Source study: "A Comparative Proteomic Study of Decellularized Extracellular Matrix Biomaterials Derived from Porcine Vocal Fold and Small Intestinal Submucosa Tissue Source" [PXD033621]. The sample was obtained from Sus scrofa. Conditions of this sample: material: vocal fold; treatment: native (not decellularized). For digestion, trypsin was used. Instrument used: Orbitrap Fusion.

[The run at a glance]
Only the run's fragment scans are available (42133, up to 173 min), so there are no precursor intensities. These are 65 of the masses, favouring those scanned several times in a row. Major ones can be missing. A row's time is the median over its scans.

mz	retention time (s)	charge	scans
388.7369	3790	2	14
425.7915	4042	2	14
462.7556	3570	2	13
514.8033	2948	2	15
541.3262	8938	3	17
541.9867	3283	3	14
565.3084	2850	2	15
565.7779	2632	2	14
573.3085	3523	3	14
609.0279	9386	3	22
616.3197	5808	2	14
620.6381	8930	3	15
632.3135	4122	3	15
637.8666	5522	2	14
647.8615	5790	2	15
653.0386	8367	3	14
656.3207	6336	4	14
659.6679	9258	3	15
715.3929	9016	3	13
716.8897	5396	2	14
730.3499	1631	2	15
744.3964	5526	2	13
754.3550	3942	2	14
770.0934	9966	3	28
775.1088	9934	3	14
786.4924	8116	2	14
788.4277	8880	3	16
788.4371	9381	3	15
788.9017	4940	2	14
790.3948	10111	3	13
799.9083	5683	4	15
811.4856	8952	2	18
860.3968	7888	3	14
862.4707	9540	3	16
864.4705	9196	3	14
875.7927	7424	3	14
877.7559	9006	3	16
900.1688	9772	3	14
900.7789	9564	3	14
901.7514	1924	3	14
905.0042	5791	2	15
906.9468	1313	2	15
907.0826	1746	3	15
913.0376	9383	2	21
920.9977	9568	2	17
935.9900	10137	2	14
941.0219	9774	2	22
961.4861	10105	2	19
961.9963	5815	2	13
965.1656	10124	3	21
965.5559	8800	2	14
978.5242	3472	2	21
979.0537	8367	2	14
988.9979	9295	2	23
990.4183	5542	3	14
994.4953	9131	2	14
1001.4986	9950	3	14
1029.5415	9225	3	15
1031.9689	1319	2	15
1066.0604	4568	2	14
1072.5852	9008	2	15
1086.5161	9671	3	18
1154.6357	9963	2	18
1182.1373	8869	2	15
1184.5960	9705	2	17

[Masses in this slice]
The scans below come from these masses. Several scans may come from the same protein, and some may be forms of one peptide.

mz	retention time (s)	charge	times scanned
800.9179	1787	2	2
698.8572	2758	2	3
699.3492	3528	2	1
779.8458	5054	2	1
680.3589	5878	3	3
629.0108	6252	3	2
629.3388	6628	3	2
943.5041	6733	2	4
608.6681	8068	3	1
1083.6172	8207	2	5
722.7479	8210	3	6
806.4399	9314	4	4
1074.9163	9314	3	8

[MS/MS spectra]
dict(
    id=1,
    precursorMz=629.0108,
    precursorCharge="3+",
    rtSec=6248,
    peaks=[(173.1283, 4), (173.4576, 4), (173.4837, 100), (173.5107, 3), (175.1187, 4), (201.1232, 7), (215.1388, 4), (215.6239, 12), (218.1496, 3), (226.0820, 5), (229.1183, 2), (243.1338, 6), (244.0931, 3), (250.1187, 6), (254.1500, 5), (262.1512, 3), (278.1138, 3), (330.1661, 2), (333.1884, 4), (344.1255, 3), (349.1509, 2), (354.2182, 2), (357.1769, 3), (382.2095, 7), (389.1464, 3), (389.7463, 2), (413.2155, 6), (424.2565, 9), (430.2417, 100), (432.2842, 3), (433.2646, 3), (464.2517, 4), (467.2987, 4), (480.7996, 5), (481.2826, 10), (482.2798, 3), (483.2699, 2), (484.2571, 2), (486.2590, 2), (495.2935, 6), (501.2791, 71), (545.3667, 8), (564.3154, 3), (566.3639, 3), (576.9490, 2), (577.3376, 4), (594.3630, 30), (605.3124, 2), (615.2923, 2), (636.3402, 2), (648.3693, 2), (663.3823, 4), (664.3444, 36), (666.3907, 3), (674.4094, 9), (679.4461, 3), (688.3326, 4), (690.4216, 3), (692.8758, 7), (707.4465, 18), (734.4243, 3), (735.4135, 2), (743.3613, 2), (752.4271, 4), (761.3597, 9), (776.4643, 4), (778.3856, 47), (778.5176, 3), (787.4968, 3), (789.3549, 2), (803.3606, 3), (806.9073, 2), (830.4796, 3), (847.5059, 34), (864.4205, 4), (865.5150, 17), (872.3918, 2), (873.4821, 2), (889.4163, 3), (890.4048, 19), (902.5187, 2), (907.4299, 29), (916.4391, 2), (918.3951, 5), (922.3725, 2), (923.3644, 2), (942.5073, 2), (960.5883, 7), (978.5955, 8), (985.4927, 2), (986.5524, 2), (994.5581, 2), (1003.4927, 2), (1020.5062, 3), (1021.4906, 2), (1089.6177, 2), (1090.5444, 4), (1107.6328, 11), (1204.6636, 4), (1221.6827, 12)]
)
Best hit: LPNGLVIASLENYAPASR
Chance of being right: 98%
Runners-up: none in contention
From: Cytochrome b-c1 complex subunit 2, mitochondrial (A0A480ZC83)
Fragment ions: 175.12 (y1), 262.15 (y2), 333.19 (y3), 430.24 (y4), 215.62 (y4++), 501.28 (y5), 664.34 (y6), 778.39 (y7), 907.43 (y8), 1020.51 (y9), 382.21 (b4), 495.29 (b5), 594.36 (b6), 707.45 (b7), 865.52 (b9), 978.60 (b10), 1107.63 (b11), 1221.68 (b12), 413.22 (y4-NH3), 483.27 (y5-H2O), 484.26 (y5-NH3), 761.36 (y7-NH3), 889.42 (y8-H2O), 890.40 (y8-NH3), 1003.49 (y9-NH3), 577.34 (b6-NH3), 690.42 (b7-NH3), 847.51 (b9-H2O), 960.59 (b10-H2O), 1204.66 (b12-NH3), 467.30 (a5), 566.36 (a6), 679.45 (a7), 173.13 (internal SL-CO), 201.12 (internal SL), 215.14 (internal LE-CO), 226.08 (internal EN-H2O), 243.13 (internal LE), 244.09 (internal EN), 250.12 (internal NY-CO), 278.11 (internal NY), 330.17 (internal SLE), 349.15 (internal NYA), 357.18 (internal LEN)

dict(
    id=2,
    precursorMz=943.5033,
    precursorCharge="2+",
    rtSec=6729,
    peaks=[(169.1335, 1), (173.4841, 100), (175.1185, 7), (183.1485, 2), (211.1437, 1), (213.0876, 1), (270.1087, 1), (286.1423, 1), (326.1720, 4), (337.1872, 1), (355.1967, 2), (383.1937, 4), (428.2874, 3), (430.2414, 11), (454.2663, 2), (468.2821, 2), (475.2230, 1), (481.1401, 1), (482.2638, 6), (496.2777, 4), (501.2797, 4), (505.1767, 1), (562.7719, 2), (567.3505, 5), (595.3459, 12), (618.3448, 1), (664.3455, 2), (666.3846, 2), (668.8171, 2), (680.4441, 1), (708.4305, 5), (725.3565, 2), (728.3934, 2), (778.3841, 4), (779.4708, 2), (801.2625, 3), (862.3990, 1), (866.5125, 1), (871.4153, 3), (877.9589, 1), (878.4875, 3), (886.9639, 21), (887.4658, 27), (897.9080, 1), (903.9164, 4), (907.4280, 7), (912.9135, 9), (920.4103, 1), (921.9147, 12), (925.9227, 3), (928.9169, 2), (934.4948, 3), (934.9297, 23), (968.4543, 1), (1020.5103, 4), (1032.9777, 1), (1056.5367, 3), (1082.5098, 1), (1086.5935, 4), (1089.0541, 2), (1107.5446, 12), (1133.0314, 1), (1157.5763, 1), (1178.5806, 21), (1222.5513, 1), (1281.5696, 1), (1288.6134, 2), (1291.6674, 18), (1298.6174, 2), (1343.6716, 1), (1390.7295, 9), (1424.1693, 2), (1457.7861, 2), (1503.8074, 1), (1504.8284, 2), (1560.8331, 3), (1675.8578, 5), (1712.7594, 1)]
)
Against scan 1, the neutral mass is about 0.98 Da heavier. The peaks in common include that scan's y1, y4, y5, y6, y7, y8 and y9. Moved by the same mass: that scan's b4 to 383.19, b5 to 496.28, b6 to 595.35, b7 to 708.43.
Best hit: LPN(+0.98)GLVIASLENYAPASR
Chance of being right: 99%
Runners-up: none in contention
From: Cytochrome b-c1 complex subunit 2, mitochondrial (A0A480ZC83)
Fragment ions: 175.12 (y1), 430.24 (y4), 501.28 (y5), 664.35 (y6), 778.38 (y7), 907.43 (y8), 1020.51 (y9), 1107.54 (y10), 1178.58 (y11), 1291.67 (y12), 1390.73 (y13), 1503.81 (y14), 1560.83 (y15), 1675.86 (y16), 886.96 (y17++), 211.14 (b2), 326.17 (b3), 383.19 (b4), 496.28 (b5), 595.35 (b6), 708.43 (b7), 779.47 (b8), 877.96 (y17-H2O++), 183.15 (a2), 355.20 (a4), 468.28 (a5), 567.35 (a6), 934.49 (precursor-H2O++), 270.11 (internal PN(+0.98)G), 286.14 (internal N(+0.98)GL), 482.26 (internal PN(+0.98)GLV), 887.47 (y17++ 13C)

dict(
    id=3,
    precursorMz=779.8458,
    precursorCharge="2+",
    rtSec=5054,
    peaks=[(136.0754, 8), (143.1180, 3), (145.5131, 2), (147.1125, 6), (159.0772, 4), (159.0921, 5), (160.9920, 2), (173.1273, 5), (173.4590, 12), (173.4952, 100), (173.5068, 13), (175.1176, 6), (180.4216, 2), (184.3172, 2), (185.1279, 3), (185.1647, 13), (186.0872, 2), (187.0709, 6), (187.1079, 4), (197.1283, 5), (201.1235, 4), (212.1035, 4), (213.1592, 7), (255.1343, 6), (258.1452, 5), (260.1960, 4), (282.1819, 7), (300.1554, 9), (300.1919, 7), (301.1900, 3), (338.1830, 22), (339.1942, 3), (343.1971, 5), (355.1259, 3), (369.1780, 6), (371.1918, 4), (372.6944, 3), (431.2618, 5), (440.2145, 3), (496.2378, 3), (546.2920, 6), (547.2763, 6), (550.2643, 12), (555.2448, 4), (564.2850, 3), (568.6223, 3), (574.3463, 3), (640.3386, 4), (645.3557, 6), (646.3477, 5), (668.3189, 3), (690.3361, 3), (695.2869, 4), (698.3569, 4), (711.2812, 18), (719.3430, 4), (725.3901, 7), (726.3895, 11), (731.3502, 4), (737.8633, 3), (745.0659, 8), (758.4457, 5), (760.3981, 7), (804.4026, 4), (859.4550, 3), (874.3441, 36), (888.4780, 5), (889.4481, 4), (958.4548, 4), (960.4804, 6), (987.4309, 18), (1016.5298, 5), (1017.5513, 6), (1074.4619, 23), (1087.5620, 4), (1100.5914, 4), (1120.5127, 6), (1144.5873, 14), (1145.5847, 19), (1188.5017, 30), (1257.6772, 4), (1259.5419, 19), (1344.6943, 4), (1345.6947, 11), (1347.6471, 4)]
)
Best hit: N(+0.98)ALANSLYC(+58.01)PDYR
Chance of being right: 95%
Runners-up: none in contention
From: Cytochrome b-c1 complex subunit 2, mitochondrial (A0A480ZC83)
Fragment ions: 175.12 (y1), 338.18 (y2), 550.26 (y4), 711.28 (y5), 874.34 (y6), 987.43 (y7), 1074.46 (y8), 1188.50 (y9), 1259.54 (y10), 187.07 (b2), 300.16 (b3), 371.19 (b4), 555.24 (b6-NH3), 668.32 (b7-NH3), 159.08 (a2), 343.20 (a4), 136.08 (imm(Y))

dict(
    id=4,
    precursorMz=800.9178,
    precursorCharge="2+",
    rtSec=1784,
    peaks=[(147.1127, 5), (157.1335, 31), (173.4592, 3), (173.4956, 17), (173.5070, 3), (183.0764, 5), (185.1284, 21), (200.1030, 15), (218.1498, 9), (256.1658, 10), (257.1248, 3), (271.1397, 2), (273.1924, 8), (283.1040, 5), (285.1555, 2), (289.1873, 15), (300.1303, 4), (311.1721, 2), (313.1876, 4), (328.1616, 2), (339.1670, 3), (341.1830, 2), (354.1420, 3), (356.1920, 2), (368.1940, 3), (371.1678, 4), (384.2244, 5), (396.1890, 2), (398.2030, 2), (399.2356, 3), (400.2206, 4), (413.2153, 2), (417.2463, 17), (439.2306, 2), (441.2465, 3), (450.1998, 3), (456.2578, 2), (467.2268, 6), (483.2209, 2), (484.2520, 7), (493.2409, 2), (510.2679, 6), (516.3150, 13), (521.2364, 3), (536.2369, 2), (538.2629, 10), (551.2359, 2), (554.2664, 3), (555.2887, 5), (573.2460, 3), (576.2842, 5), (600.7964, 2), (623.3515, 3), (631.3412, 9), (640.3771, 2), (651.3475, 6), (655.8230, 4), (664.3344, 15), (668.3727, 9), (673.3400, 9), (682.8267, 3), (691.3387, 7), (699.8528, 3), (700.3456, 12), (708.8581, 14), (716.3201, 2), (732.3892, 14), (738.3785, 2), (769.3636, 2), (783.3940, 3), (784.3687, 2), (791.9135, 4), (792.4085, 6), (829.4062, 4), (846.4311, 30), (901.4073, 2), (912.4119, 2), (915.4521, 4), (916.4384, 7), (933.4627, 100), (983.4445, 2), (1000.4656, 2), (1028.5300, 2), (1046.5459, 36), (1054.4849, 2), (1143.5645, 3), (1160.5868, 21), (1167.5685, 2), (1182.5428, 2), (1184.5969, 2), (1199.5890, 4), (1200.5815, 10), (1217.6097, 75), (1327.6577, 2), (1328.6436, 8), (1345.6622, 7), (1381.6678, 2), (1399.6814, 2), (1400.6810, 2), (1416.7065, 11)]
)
Best hit: AIAQGNLSNTDVQAAK
Chance of being right: 99%
Runners-up: none in contention
From: a variant or close relative of Cytochrome b-c1 complex subunit 2, mitochondrial (A0A480ZC83)
Fragment ions: 147.11 (y1), 218.15 (y2), 289.19 (y3), 417.25 (y4), 516.32 (y5), 631.34 (y6), 732.39 (y7), 846.43 (y8), 933.46 (y9), 1046.55 (y10), 1160.59 (y11), 1217.61 (y12), 1345.66 (y13), 673.34 (y13++), 1416.71 (y14), 708.86 (y14++), 185.13 (b2), 256.17 (b3), 384.22 (b4), 441.25 (b5), 555.29 (b6), 668.37 (b7), 1184.60 (b12), 399.24 (y4-H2O), 400.22 (y4-NH3), 829.41 (y8-NH3), 915.45 (y9-H2O), 916.44 (y9-NH3), 1028.53 (y10-H2O), 1143.56 (y11-NH3), 1200.58 (y12-NH3), 600.80 (y12-NH3++), 1327.66 (y13-H2O), 1328.64 (y13-NH3), 664.33 (y13-H2O++), 1399.68 (y14-NH3), 699.85 (y14-H2O++), 700.35 (y14-NH3++), 538.26 (b6-NH3), 651.35 (b7-NH3), 738.38 (b8-NH3), 1167.57 (b12-NH3), 157.13 (a2), 640.38 (a7), 791.91 (precursor-H2O++), 792.41 (precursor-NH3++), 200.10 (internal AQ), 257.12 (internal AQG), 271.14 (internal QAA), 285.16 (internal GNL), 300.13 (internal QGN), 313.19 (internal IAQ), 371.17 (internal AQGN), 413.22 (internal QGNL), 1400.68 (y14-NH3 13C)

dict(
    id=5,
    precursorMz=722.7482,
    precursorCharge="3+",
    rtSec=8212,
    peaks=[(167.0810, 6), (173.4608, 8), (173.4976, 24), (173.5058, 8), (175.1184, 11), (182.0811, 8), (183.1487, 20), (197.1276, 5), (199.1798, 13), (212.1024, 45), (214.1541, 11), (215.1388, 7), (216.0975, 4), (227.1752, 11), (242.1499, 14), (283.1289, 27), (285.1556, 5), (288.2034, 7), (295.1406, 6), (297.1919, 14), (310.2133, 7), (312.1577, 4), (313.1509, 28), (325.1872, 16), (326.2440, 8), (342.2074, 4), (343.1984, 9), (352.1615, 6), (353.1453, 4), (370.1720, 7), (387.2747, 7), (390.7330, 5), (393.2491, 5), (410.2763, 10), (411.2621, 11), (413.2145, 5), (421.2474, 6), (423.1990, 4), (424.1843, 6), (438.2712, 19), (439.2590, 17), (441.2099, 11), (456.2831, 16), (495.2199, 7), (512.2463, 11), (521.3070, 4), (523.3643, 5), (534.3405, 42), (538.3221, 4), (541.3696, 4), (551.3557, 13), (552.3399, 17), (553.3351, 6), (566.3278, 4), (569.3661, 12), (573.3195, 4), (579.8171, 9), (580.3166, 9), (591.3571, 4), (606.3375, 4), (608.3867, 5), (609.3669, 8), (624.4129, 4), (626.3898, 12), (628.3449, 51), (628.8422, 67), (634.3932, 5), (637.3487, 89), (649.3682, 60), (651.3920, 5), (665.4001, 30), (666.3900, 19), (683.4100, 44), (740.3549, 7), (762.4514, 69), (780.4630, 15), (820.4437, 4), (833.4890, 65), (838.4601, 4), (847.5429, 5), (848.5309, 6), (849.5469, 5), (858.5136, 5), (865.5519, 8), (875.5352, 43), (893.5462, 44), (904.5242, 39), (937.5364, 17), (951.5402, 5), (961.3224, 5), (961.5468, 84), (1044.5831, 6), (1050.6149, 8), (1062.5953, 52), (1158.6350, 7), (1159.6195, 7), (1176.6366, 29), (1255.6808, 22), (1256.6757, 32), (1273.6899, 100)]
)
Best hit: QLTLLGGPIPNTGAALDFVLR
Chance of being right: 99%
Runners-up: none in contention
From: Collagen alpha-3(VI) chain (A0A8D2BFA8)
Fragment ions: 175.12 (y1), 288.20 (y2), 387.27 (y3), 534.34 (y4), 649.37 (y5), 325.19 (y5++), 762.45 (y6), 833.49 (y7), 904.52 (y8), 961.55 (y9), 1062.60 (y10), 1176.64 (y11), 1273.69 (y12), 637.35 (y12++), 242.15 (b2), 343.20 (b3), 456.28 (b4), 569.37 (b5), 626.39 (b6), 683.41 (b7), 780.46 (b8), 893.55 (b9), 1044.58 (y10-H2O), 1158.64 (y11-H2O), 1159.62 (y11-NH3), 579.82 (y11-H2O++), 1255.68 (y12-H2O), 1256.68 (y12-NH3), 628.34 (y12-H2O++), 628.84 (y12-NH3++), 438.27 (b4-H2O), 439.26 (b4-NH3), 551.36 (b5-H2O), 552.34 (b5-NH3), 609.37 (b6-NH3), 665.40 (b7-H2O), 875.54 (b9-H2O), 214.15 (a2), 541.37 (a5), 865.55 (a9), 197.13 (internal LT-H2O), 199.18 (internal LL-CO), 212.10 (internal PN), 215.14 (internal LT), 216.10 (internal NT), 227.18 (internal LL), 295.14 (internal PNT-H2O), 313.15 (internal PNT), 370.17 (internal PNTG), 441.21 (internal PNTGA), 512.25 (internal PNTGAA), 580.32 (y11-H2O++ 13C)

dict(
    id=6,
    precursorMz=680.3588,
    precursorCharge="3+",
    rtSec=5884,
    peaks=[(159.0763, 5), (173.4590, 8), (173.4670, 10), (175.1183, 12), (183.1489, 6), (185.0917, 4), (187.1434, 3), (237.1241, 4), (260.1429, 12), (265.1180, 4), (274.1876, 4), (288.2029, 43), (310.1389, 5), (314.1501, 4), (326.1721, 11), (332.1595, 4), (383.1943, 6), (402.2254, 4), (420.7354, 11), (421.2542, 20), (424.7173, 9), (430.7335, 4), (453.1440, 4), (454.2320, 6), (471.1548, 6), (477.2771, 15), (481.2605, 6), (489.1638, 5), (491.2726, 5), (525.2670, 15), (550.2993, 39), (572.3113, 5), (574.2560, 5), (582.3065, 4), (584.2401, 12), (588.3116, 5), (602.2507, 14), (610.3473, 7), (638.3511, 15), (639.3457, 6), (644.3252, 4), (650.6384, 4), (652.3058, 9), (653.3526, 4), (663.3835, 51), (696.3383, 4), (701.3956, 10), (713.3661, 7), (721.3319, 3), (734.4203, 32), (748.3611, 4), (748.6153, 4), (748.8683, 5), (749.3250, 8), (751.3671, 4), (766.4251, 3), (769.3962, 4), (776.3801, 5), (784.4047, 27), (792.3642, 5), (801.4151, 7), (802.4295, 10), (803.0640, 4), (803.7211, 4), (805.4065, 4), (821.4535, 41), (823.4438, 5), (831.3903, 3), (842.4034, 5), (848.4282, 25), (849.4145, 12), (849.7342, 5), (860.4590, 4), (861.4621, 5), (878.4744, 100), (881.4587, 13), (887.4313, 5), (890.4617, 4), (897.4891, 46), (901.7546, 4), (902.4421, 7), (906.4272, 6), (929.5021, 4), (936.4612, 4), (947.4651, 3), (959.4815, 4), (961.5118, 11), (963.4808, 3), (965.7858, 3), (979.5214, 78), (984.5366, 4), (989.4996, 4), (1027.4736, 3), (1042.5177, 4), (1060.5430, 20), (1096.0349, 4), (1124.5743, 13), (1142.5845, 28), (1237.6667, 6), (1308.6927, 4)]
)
Best hit: MKPLDGAALYTGSALEFVR
Chance of being right: 99%
Runners-up: none in contention
From: Collagen alpha-3(VI) chain (A0A8D2BFA8)
Fragment ions: 175.12 (y1), 274.19 (y2), 421.25 (y3), 550.30 (y4), 663.38 (y5), 734.42 (y6), 821.45 (y7), 878.47 (y8), 979.52 (y9), 1142.58 (y10), 890.46 (y17++), 260.14 (b2), 713.37 (b7), 784.40 (b8), 897.49 (b9), 1060.54 (b10), 402.23 (y7-H2O++), 860.46 (y8-H2O), 430.73 (y8-H2O++), 961.51 (y9-H2O), 481.26 (y9-H2O++), 1124.57 (y10-H2O), 1237.67 (y11-H2O), 1308.69 (y12-H2O), 881.46 (y17-H2O++), 696.34 (b7-NH3), 644.33 (b13-H2O++), 159.08 (internal TG), 237.12 (internal YT-CO), 265.12 (internal YT), 326.17 (internal PLD), 383.19 (internal PLDG), 454.23 (internal PLDGA), 525.27 (internal PLDGAA), 861.46 (y8-H2O 13C)

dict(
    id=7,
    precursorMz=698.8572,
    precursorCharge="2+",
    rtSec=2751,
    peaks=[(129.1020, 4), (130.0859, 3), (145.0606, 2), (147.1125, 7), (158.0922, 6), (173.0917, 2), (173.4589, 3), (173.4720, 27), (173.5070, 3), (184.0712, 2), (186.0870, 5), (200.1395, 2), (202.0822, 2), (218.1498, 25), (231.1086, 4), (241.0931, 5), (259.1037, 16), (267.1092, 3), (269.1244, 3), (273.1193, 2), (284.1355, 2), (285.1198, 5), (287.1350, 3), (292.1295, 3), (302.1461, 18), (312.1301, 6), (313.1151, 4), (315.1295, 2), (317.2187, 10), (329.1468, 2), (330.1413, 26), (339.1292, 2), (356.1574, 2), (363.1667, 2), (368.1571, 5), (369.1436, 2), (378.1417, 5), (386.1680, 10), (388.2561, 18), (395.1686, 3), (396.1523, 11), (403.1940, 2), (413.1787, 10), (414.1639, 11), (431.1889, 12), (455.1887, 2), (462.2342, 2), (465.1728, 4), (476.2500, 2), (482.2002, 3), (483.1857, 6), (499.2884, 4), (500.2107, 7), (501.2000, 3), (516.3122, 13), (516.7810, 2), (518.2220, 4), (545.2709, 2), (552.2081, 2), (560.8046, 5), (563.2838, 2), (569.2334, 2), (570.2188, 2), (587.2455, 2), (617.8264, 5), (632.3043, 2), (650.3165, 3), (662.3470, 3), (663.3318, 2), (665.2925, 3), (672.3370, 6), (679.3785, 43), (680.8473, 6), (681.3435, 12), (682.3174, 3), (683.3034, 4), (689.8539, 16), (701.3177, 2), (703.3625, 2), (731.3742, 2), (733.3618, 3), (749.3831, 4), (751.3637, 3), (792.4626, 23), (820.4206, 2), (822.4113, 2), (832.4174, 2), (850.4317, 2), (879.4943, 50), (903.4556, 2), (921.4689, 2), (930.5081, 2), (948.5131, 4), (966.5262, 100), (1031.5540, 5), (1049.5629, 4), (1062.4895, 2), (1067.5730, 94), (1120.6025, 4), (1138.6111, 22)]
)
Best hit: GSNATSSLYQAVAK
Chance of being right: 99%
Runners-up: none in contention
From: Cytochrome b-c1 complex subunit 2, mitochondrial (A0A480ZC83)
Fragment ions: 147.11 (y1), 218.15 (y2), 317.22 (y3), 388.26 (y4), 516.31 (y5), 679.38 (y6), 792.46 (y7), 879.49 (y8), 966.53 (y9), 1067.57 (y10), 1138.61 (y11), 145.06 (b2), 259.10 (b3), 330.14 (b4), 431.19 (b5), 518.22 (b6), 129.10 (y1-H2O), 130.09 (y1-NH3), 200.14 (y2-H2O), 499.29 (y5-NH3), 662.35 (y6-NH3), 948.51 (y9-H2O), 1049.56 (y10-H2O), 1120.60 (y11-H2O), 560.80 (y11-H2O++), 617.83 (y12-H2O++), 241.09 (b3-H2O), 312.13 (b4-H2O), 313.12 (b4-NH3), 413.18 (b5-H2O), 414.16 (b5-NH3), 500.21 (b6-H2O), 587.25 (b7-H2O), 701.32 (b8-NH3), 1062.49 (b11-H2O), 231.11 (a3), 302.15 (a4), 403.19 (a5), 689.85 (precursor-H2O++), 158.09 (internal NA-CO), 173.09 (internal AT), 184.07 (internal SN-H2O), 186.09 (internal NA), 202.08 (internal SN), 269.12 (internal NAT-H2O), 273.12 (internal SNA), 287.14 (internal NAT), 292.13 (internal YQ), 363.17 (internal YQA), 462.23 (internal YQAV), 476.25 (internal LYQA)

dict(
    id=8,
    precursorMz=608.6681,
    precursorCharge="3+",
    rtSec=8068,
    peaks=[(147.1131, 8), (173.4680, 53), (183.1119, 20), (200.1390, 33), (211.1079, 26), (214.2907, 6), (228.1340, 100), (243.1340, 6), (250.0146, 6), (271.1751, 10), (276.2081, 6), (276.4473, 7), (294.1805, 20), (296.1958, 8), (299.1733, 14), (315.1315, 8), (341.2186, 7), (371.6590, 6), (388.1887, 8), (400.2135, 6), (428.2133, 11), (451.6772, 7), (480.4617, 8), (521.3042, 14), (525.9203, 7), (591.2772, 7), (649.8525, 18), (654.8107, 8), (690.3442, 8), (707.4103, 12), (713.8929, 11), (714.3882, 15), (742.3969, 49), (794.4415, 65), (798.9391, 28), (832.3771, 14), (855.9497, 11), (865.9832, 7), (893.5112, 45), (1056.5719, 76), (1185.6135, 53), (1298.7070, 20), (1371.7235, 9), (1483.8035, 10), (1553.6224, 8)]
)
Best hit: INIGGALEYVSK(+58.01)NIFK
Chance of being right: 75%
Runners-up: none in contention
From: Collagen alpha-3(VI) chain (A0A8D2BFA8), if the peptide is right
Fragment ions: 147.11 (y1), 294.18 (y2), 521.30 (y4), 707.41 (y5), 794.44 (y6), 893.51 (y7), 1056.57 (y8), 1185.61 (y9), 1298.71 (y10), 649.85 (y10++), 713.89 (y12++), 742.40 (y13++), 798.94 (y14++), 855.95 (y15++), 228.13 (b2), 341.22 (b3), 211.11 (b2-NH3), 200.14 (a2), 243.13 (internal LE), 299.17 (internal IGGA), 714.39 (y12++ 13C)

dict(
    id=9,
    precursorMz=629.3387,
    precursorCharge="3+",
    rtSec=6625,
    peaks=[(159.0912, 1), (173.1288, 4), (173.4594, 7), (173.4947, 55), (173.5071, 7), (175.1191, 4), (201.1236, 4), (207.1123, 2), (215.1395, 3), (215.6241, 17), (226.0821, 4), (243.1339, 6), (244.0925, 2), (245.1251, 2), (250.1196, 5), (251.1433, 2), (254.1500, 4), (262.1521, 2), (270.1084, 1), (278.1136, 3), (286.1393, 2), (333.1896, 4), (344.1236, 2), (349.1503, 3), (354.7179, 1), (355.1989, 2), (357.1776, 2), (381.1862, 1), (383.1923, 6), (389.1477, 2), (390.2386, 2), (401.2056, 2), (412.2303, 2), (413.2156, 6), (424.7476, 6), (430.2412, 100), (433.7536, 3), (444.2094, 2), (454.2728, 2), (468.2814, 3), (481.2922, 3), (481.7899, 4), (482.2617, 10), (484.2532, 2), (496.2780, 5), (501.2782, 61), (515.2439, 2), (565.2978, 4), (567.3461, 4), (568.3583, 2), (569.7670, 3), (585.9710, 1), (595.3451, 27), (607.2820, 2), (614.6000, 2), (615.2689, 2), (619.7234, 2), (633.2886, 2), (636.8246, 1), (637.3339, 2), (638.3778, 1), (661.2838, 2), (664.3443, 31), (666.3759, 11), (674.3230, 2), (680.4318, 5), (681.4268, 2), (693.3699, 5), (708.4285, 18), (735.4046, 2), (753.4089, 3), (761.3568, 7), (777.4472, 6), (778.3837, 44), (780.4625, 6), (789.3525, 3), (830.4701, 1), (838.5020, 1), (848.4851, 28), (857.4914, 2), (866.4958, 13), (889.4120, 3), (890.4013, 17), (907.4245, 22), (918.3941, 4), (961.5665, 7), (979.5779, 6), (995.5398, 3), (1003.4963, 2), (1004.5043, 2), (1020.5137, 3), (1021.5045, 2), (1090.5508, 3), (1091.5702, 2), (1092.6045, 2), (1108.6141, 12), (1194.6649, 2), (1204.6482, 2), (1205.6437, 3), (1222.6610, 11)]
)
Same neutral mass as scan 2, at another charge, but 2 min earlier. Recurring here: scan 2's b7, y1, y4, y5, y6, y7, y8 and y9.
Best hit: LPN(+0.98)GLVIASLENYAPASR
Chance of being right: 95%
Runners-up: none in contention
From: Cytochrome b-c1 complex subunit 2, mitochondrial (A0A480ZC83)
Fragment ions: 175.12 (y1), 262.15 (y2), 333.19 (y3), 430.24 (y4), 215.62 (y4++), 501.28 (y5), 251.14 (y5++), 664.34 (y6), 778.38 (y7), 907.42 (y8), 1020.51 (y9), 383.19 (b4), 496.28 (b5), 595.35 (b6), 708.43 (b7), 866.50 (b9), 979.58 (b10), 1108.61 (b11), 1222.66 (b12), 245.13 (y2-NH3), 412.23 (y4-H2O), 413.22 (y4-NH3), 207.11 (y4-NH3++), 484.25 (y5-NH3), 761.36 (y7-NH3), 381.19 (y7-NH3++), 889.41 (y8-H2O), 890.40 (y8-NH3), 1003.50 (y9-NH3), 637.33 (y12-H2O++), 848.49 (b9-H2O), 961.57 (b10-H2O), 1204.65 (b12-H2O), 1205.64 (b12-NH3), 355.20 (a4), 468.28 (a5), 567.35 (a6), 680.43 (a7), 838.50 (a9), 173.13 (internal SL-CO), 201.12 (internal SL), 215.14 (internal LE-CO), 226.08 (internal EN-H2O), 243.13 (internal LE), 244.09 (internal EN), 250.12 (internal NY-CO), 270.11 (internal PN(+0.98)G), 278.11 (internal NY), 286.14 (internal N(+0.98)GL), 349.15 (internal NYA), 357.18 (internal LEN), 401.21 (internal ASLE), 444.21 (internal SLEN), 482.26 (internal PN(+0.98)GLV), 1004.50 (y9-NH3 13C)

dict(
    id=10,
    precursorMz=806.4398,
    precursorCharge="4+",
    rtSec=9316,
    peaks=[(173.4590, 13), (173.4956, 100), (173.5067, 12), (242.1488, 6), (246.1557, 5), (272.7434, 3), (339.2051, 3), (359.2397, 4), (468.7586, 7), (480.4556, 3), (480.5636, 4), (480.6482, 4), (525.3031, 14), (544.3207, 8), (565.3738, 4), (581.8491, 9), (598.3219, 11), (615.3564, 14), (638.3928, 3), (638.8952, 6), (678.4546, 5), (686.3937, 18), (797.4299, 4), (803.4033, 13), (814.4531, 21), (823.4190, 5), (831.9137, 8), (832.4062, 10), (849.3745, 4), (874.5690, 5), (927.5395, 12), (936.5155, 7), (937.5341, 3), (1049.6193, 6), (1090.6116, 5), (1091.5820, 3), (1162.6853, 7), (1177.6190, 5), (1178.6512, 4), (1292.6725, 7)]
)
Best hit: IQEQVPQLLLLLTAGPSEDSYLQAANALAR
Chance of being right: 99%
Runners-up: none in contention
From: Collagen alpha-3(VI) chain (A0A8D2BFA8)
Fragment ions: 246.16 (y2), 359.24 (y3), 544.32 (y5), 615.36 (y6), 686.39 (y7), 814.45 (y8), 927.54 (y9), 1090.61 (y10), 1177.62 (y11), 1292.67 (y12), 803.40 (y15++), 831.91 (y16++), 242.15 (b2), 598.32 (b5), 823.42 (b7), 936.52 (b8), 1162.69 (b10), 797.43 (y8-NH3), 339.21 (internal PQL), 565.37 (internal PQLLL), 678.45 (internal PQLLLL)

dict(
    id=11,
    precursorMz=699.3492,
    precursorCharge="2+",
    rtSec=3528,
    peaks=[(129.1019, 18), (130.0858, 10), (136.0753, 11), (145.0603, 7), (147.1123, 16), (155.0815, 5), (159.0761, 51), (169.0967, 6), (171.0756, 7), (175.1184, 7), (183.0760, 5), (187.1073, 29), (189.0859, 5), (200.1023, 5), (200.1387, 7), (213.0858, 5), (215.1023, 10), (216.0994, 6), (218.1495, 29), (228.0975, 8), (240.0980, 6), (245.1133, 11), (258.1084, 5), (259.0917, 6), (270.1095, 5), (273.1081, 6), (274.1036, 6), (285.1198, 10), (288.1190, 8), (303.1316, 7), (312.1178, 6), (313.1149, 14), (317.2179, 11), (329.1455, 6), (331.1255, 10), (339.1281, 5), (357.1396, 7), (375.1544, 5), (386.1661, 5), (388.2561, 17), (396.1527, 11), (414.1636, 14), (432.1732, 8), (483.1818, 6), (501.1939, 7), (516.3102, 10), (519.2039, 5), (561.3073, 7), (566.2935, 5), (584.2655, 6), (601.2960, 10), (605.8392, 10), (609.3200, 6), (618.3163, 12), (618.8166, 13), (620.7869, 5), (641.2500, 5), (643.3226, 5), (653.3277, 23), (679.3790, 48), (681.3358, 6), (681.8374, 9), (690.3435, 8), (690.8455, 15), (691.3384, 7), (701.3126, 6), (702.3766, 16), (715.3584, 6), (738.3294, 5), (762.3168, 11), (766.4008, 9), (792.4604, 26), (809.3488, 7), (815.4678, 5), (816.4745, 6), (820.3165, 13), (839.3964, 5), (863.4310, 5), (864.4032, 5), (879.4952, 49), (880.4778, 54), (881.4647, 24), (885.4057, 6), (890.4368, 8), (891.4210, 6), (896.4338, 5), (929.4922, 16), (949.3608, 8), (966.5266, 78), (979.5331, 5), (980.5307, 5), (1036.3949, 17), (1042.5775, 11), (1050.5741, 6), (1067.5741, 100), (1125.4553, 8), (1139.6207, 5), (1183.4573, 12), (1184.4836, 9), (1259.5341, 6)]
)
Relative to scan 7, the neutral mass is about 0.98 Da heavier. Recurring here: scan 7's y3, y4, y5, y6, y7, y8, y9 and y10. Moved by the same mass: that scan's b4 to 331.13, b5 to 432.17, b6 to 519.20.
Best hit: GSN(+0.98)ATSSLYQAVAK
Chance of being right: 98%
Runners-up: none in contention
From: Cytochrome b-c1 complex subunit 2, mitochondrial (A0A480ZC83)
Fragment ions: 147.11 (y1), 218.15 (y2), 317.22 (y3), 388.26 (y4), 516.31 (y5), 679.38 (y6), 792.46 (y7), 879.50 (y8), 966.53 (y9), 1067.57 (y10), 145.06 (b2), 331.13 (b4), 432.17 (b5), 519.20 (b6), 129.10 (y1-H2O), 130.09 (y1-NH3), 200.14 (y2-H2O), 618.32 (y12-H2O++), 618.82 (y12-NH3++), 313.11 (b4-H2O), 414.16 (b5-H2O), 501.19 (b6-H2O), 701.31 (b8-H2O), 303.13 (a4), 690.34 (precursor-H2O++), 171.08 (internal TS-H2O), 189.09 (internal TS), 200.10 (internal QA), 270.11 (internal N(+0.98)AT-H2O), 274.10 (internal SN(+0.98)A), 288.12 (internal N(+0.98)AT), 136.08 (imm(Y))

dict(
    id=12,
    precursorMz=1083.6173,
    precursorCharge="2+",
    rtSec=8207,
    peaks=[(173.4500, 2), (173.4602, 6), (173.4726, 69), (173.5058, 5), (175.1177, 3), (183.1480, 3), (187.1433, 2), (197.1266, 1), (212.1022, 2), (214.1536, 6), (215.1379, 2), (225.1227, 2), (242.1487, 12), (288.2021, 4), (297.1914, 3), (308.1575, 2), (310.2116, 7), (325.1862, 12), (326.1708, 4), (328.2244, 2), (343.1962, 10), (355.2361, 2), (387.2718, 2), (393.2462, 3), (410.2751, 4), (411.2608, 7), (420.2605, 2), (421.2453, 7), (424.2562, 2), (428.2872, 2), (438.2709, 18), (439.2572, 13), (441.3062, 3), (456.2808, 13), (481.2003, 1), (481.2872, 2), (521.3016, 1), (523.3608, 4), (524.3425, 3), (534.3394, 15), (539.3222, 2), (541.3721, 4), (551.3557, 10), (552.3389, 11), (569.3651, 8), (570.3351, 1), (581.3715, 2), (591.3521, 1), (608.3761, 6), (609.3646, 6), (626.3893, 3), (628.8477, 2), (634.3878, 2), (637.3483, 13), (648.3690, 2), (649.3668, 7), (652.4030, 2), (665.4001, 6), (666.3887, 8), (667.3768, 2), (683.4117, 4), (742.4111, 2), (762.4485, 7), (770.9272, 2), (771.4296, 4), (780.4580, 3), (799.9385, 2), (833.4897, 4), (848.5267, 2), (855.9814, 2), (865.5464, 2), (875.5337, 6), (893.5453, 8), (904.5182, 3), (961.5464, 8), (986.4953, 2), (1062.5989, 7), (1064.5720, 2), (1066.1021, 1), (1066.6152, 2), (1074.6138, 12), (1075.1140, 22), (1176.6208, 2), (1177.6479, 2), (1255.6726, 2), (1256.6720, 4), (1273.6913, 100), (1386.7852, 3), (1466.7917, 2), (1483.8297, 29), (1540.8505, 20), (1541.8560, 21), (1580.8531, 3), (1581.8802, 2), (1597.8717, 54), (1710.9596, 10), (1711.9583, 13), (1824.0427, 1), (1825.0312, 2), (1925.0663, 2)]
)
The same neutral mass as scan 5, in a different charge state and at about the same time. The peaks in common include that scan's y6, y7, y8, y9, y10, y11, y12 and y12++.
Best hit: QLTLLGGPIPNTGAALDFVLR
Chance of being right: 99%
Runners-up: none in contention
From: Collagen alpha-3(VI) chain (A0A8D2BFA8)
Fragment ions: 175.12 (y1), 288.20 (y2), 387.27 (y3), 534.34 (y4), 649.37 (y5), 762.45 (y6), 833.49 (y7), 904.52 (y8), 961.55 (y9), 1062.60 (y10), 1176.62 (y11), 1273.69 (y12), 637.35 (y12++), 1386.79 (y13), 1483.83 (y14), 742.41 (y14++), 1540.85 (y15), 770.93 (y15++), 1597.87 (y16), 1710.96 (y17), 855.98 (y17++), 1824.04 (y18), 1925.07 (y19), 242.15 (b2), 343.20 (b3), 456.28 (b4), 569.37 (b5), 626.39 (b6), 683.41 (b7), 780.46 (b8), 893.55 (b9), 1255.67 (y12-H2O), 1256.67 (y12-NH3), 1466.79 (y14-NH3), 1580.85 (y16-NH3), 225.12 (b2-NH3), 325.19 (b3-H2O), 326.17 (b3-NH3), 438.27 (b4-H2O), 439.26 (b4-NH3), 551.36 (b5-H2O), 552.34 (b5-NH3), 608.38 (b6-H2O), 609.36 (b6-NH3), 665.40 (b7-H2O), 666.39 (b7-NH3), 875.53 (b9-H2O), 214.15 (a2), 428.29 (a4), 541.37 (a5), 865.55 (a9), 1074.61 (precursor-H2O++), 1075.11 (precursor-NH3++), 187.14 (internal LT-CO), 197.13 (internal LT-H2O), 212.10 (internal PN), 215.14 (internal LT), 310.21 (internal LTL-H2O), 328.22 (internal LTL), 441.31 (internal LTLL), 1541.86 (y15 13C), 1711.96 (y17 13C), 1825.03 (y18 13C)

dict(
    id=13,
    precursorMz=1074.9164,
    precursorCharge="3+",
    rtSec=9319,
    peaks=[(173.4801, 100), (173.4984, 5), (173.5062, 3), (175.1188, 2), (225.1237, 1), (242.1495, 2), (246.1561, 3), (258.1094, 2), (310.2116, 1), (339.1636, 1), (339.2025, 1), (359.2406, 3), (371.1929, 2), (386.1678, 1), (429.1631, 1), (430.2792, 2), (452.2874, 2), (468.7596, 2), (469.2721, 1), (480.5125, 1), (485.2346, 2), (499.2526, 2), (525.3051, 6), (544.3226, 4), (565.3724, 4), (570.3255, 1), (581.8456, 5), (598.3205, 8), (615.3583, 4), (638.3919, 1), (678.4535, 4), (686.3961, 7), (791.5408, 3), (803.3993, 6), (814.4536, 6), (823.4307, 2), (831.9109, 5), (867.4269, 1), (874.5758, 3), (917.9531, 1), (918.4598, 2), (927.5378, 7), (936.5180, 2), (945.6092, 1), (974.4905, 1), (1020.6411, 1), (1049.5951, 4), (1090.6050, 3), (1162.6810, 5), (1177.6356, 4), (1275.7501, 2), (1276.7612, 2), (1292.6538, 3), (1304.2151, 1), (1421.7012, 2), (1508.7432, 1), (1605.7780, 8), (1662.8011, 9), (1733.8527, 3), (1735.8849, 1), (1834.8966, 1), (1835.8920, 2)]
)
Same neutral mass as scan 10, at another charge and at about the same time. The peaks in common include that scan's y7, y8, y9, y10, y11, y12, y15++ and y16++.
Best hit: IQEQVPQLLLLLTAGPSEDSYLQAANALAR
Chance of being right: 99%
Runners-up: none in contention
From: Collagen alpha-3(VI) chain (A0A8D2BFA8)
Fragment ions: 175.12 (y1), 246.16 (y2), 359.24 (y3), 430.28 (y4), 544.32 (y5), 615.36 (y6), 686.40 (y7), 814.45 (y8), 927.54 (y9), 1090.61 (y10), 1177.64 (y11), 1292.65 (y12), 1421.70 (y13), 1508.74 (y14), 1605.78 (y15), 803.40 (y15++), 1662.80 (y16), 831.91 (y16++), 1733.85 (y17), 867.43 (y17++), 1834.90 (y18), 917.95 (y18++), 974.49 (y19++), 242.15 (b2), 371.19 (b3), 499.25 (b4), 598.32 (b5), 823.43 (b7), 936.52 (b8), 1049.60 (b9), 1162.68 (b10), 1304.22 (y25-H2O++), 225.12 (b2-NH3), 570.33 (a5), 258.11 (internal QE), 339.20 (internal PQL), 386.17 (internal QEQ), 429.16 (internal PSED), 452.29 (internal PQLL), 485.23 (internal QEQV), 565.37 (internal PQLLL), 678.45 (internal PQLLLL), 918.46 (y18++ 13C), 1835.89 (y18 13C)

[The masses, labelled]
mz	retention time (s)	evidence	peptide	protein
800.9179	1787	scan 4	AIAQGNLSNTDVQAAK	a variant or close relative of Cytochrome b-c1 complex subunit 2, mitochondrial (A0A480ZC83)
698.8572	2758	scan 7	GSNATSSLYQAVAK	Cytochrome b-c1 complex subunit 2, mitochondrial (A0A480ZC83)
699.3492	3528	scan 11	GSN(+0.98)ATSSLYQAVAK	Cytochrome b-c1 complex subunit 2, mitochondrial (A0A480ZC83)
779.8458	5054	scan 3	N(+0.98)ALANSLYC(+58.01)PDYR	Cytochrome b-c1 complex subunit 2, mitochondrial (A0A480ZC83)
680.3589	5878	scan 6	MKPLDGAALYTGSALEFVR	Collagen alpha-3(VI) chain (A0A8D2BFA8)
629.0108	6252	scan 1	LPNGLVIASLENYAPASR	Cytochrome b-c1 complex subunit 2, mitochondrial (A0A480ZC83)
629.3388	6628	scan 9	LPN(+0.98)GLVIASLENYAPASR	Cytochrome b-c1 complex subunit 2, mitochondrial (A0A480ZC83)
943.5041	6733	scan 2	LPN(+0.98)GLVIASLENYAPASR	Cytochrome b-c1 complex subunit 2, mitochondrial (A0A480ZC83)
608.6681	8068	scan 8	INIGGALEYVSK(+58.01)NIFK (uncertain)	Collagen alpha-3(VI) chain (A0A8D2BFA8), if the peptide is right
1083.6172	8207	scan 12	QLTLLGGPIPNTGAALDFVLR	Collagen alpha-3(VI) chain (A0A8D2BFA8)
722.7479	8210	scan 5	QLTLLGGPIPNTGAALDFVLR	Collagen alpha-3(VI) chain (A0A8D2BFA8)
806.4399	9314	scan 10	IQEQVPQLLLLLTAGPSEDSYLQAANALAR	Collagen alpha-3(VI) chain (A0A8D2BFA8)
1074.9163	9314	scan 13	IQEQVPQLLLLLTAGPSEDSYLQAANALAR	Collagen alpha-3(VI) chain (A0A8D2BFA8)

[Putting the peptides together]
- Scans 1, 2, 3, 4, 7, 9 and 11: 4 peptides of Cytochrome b-c1 complex subunit 2, mitochondrial (A0A480ZC83) or of its close relatives.
- Scans 5, 6, 10, 12 and 13: 3 peptides of Collagen alpha-3(VI) chain (A0A8D2BFA8). These scans cover residues 514-532, 741-770 and 1099-1119 of its 2911 residues. Scan 8 may belong here too.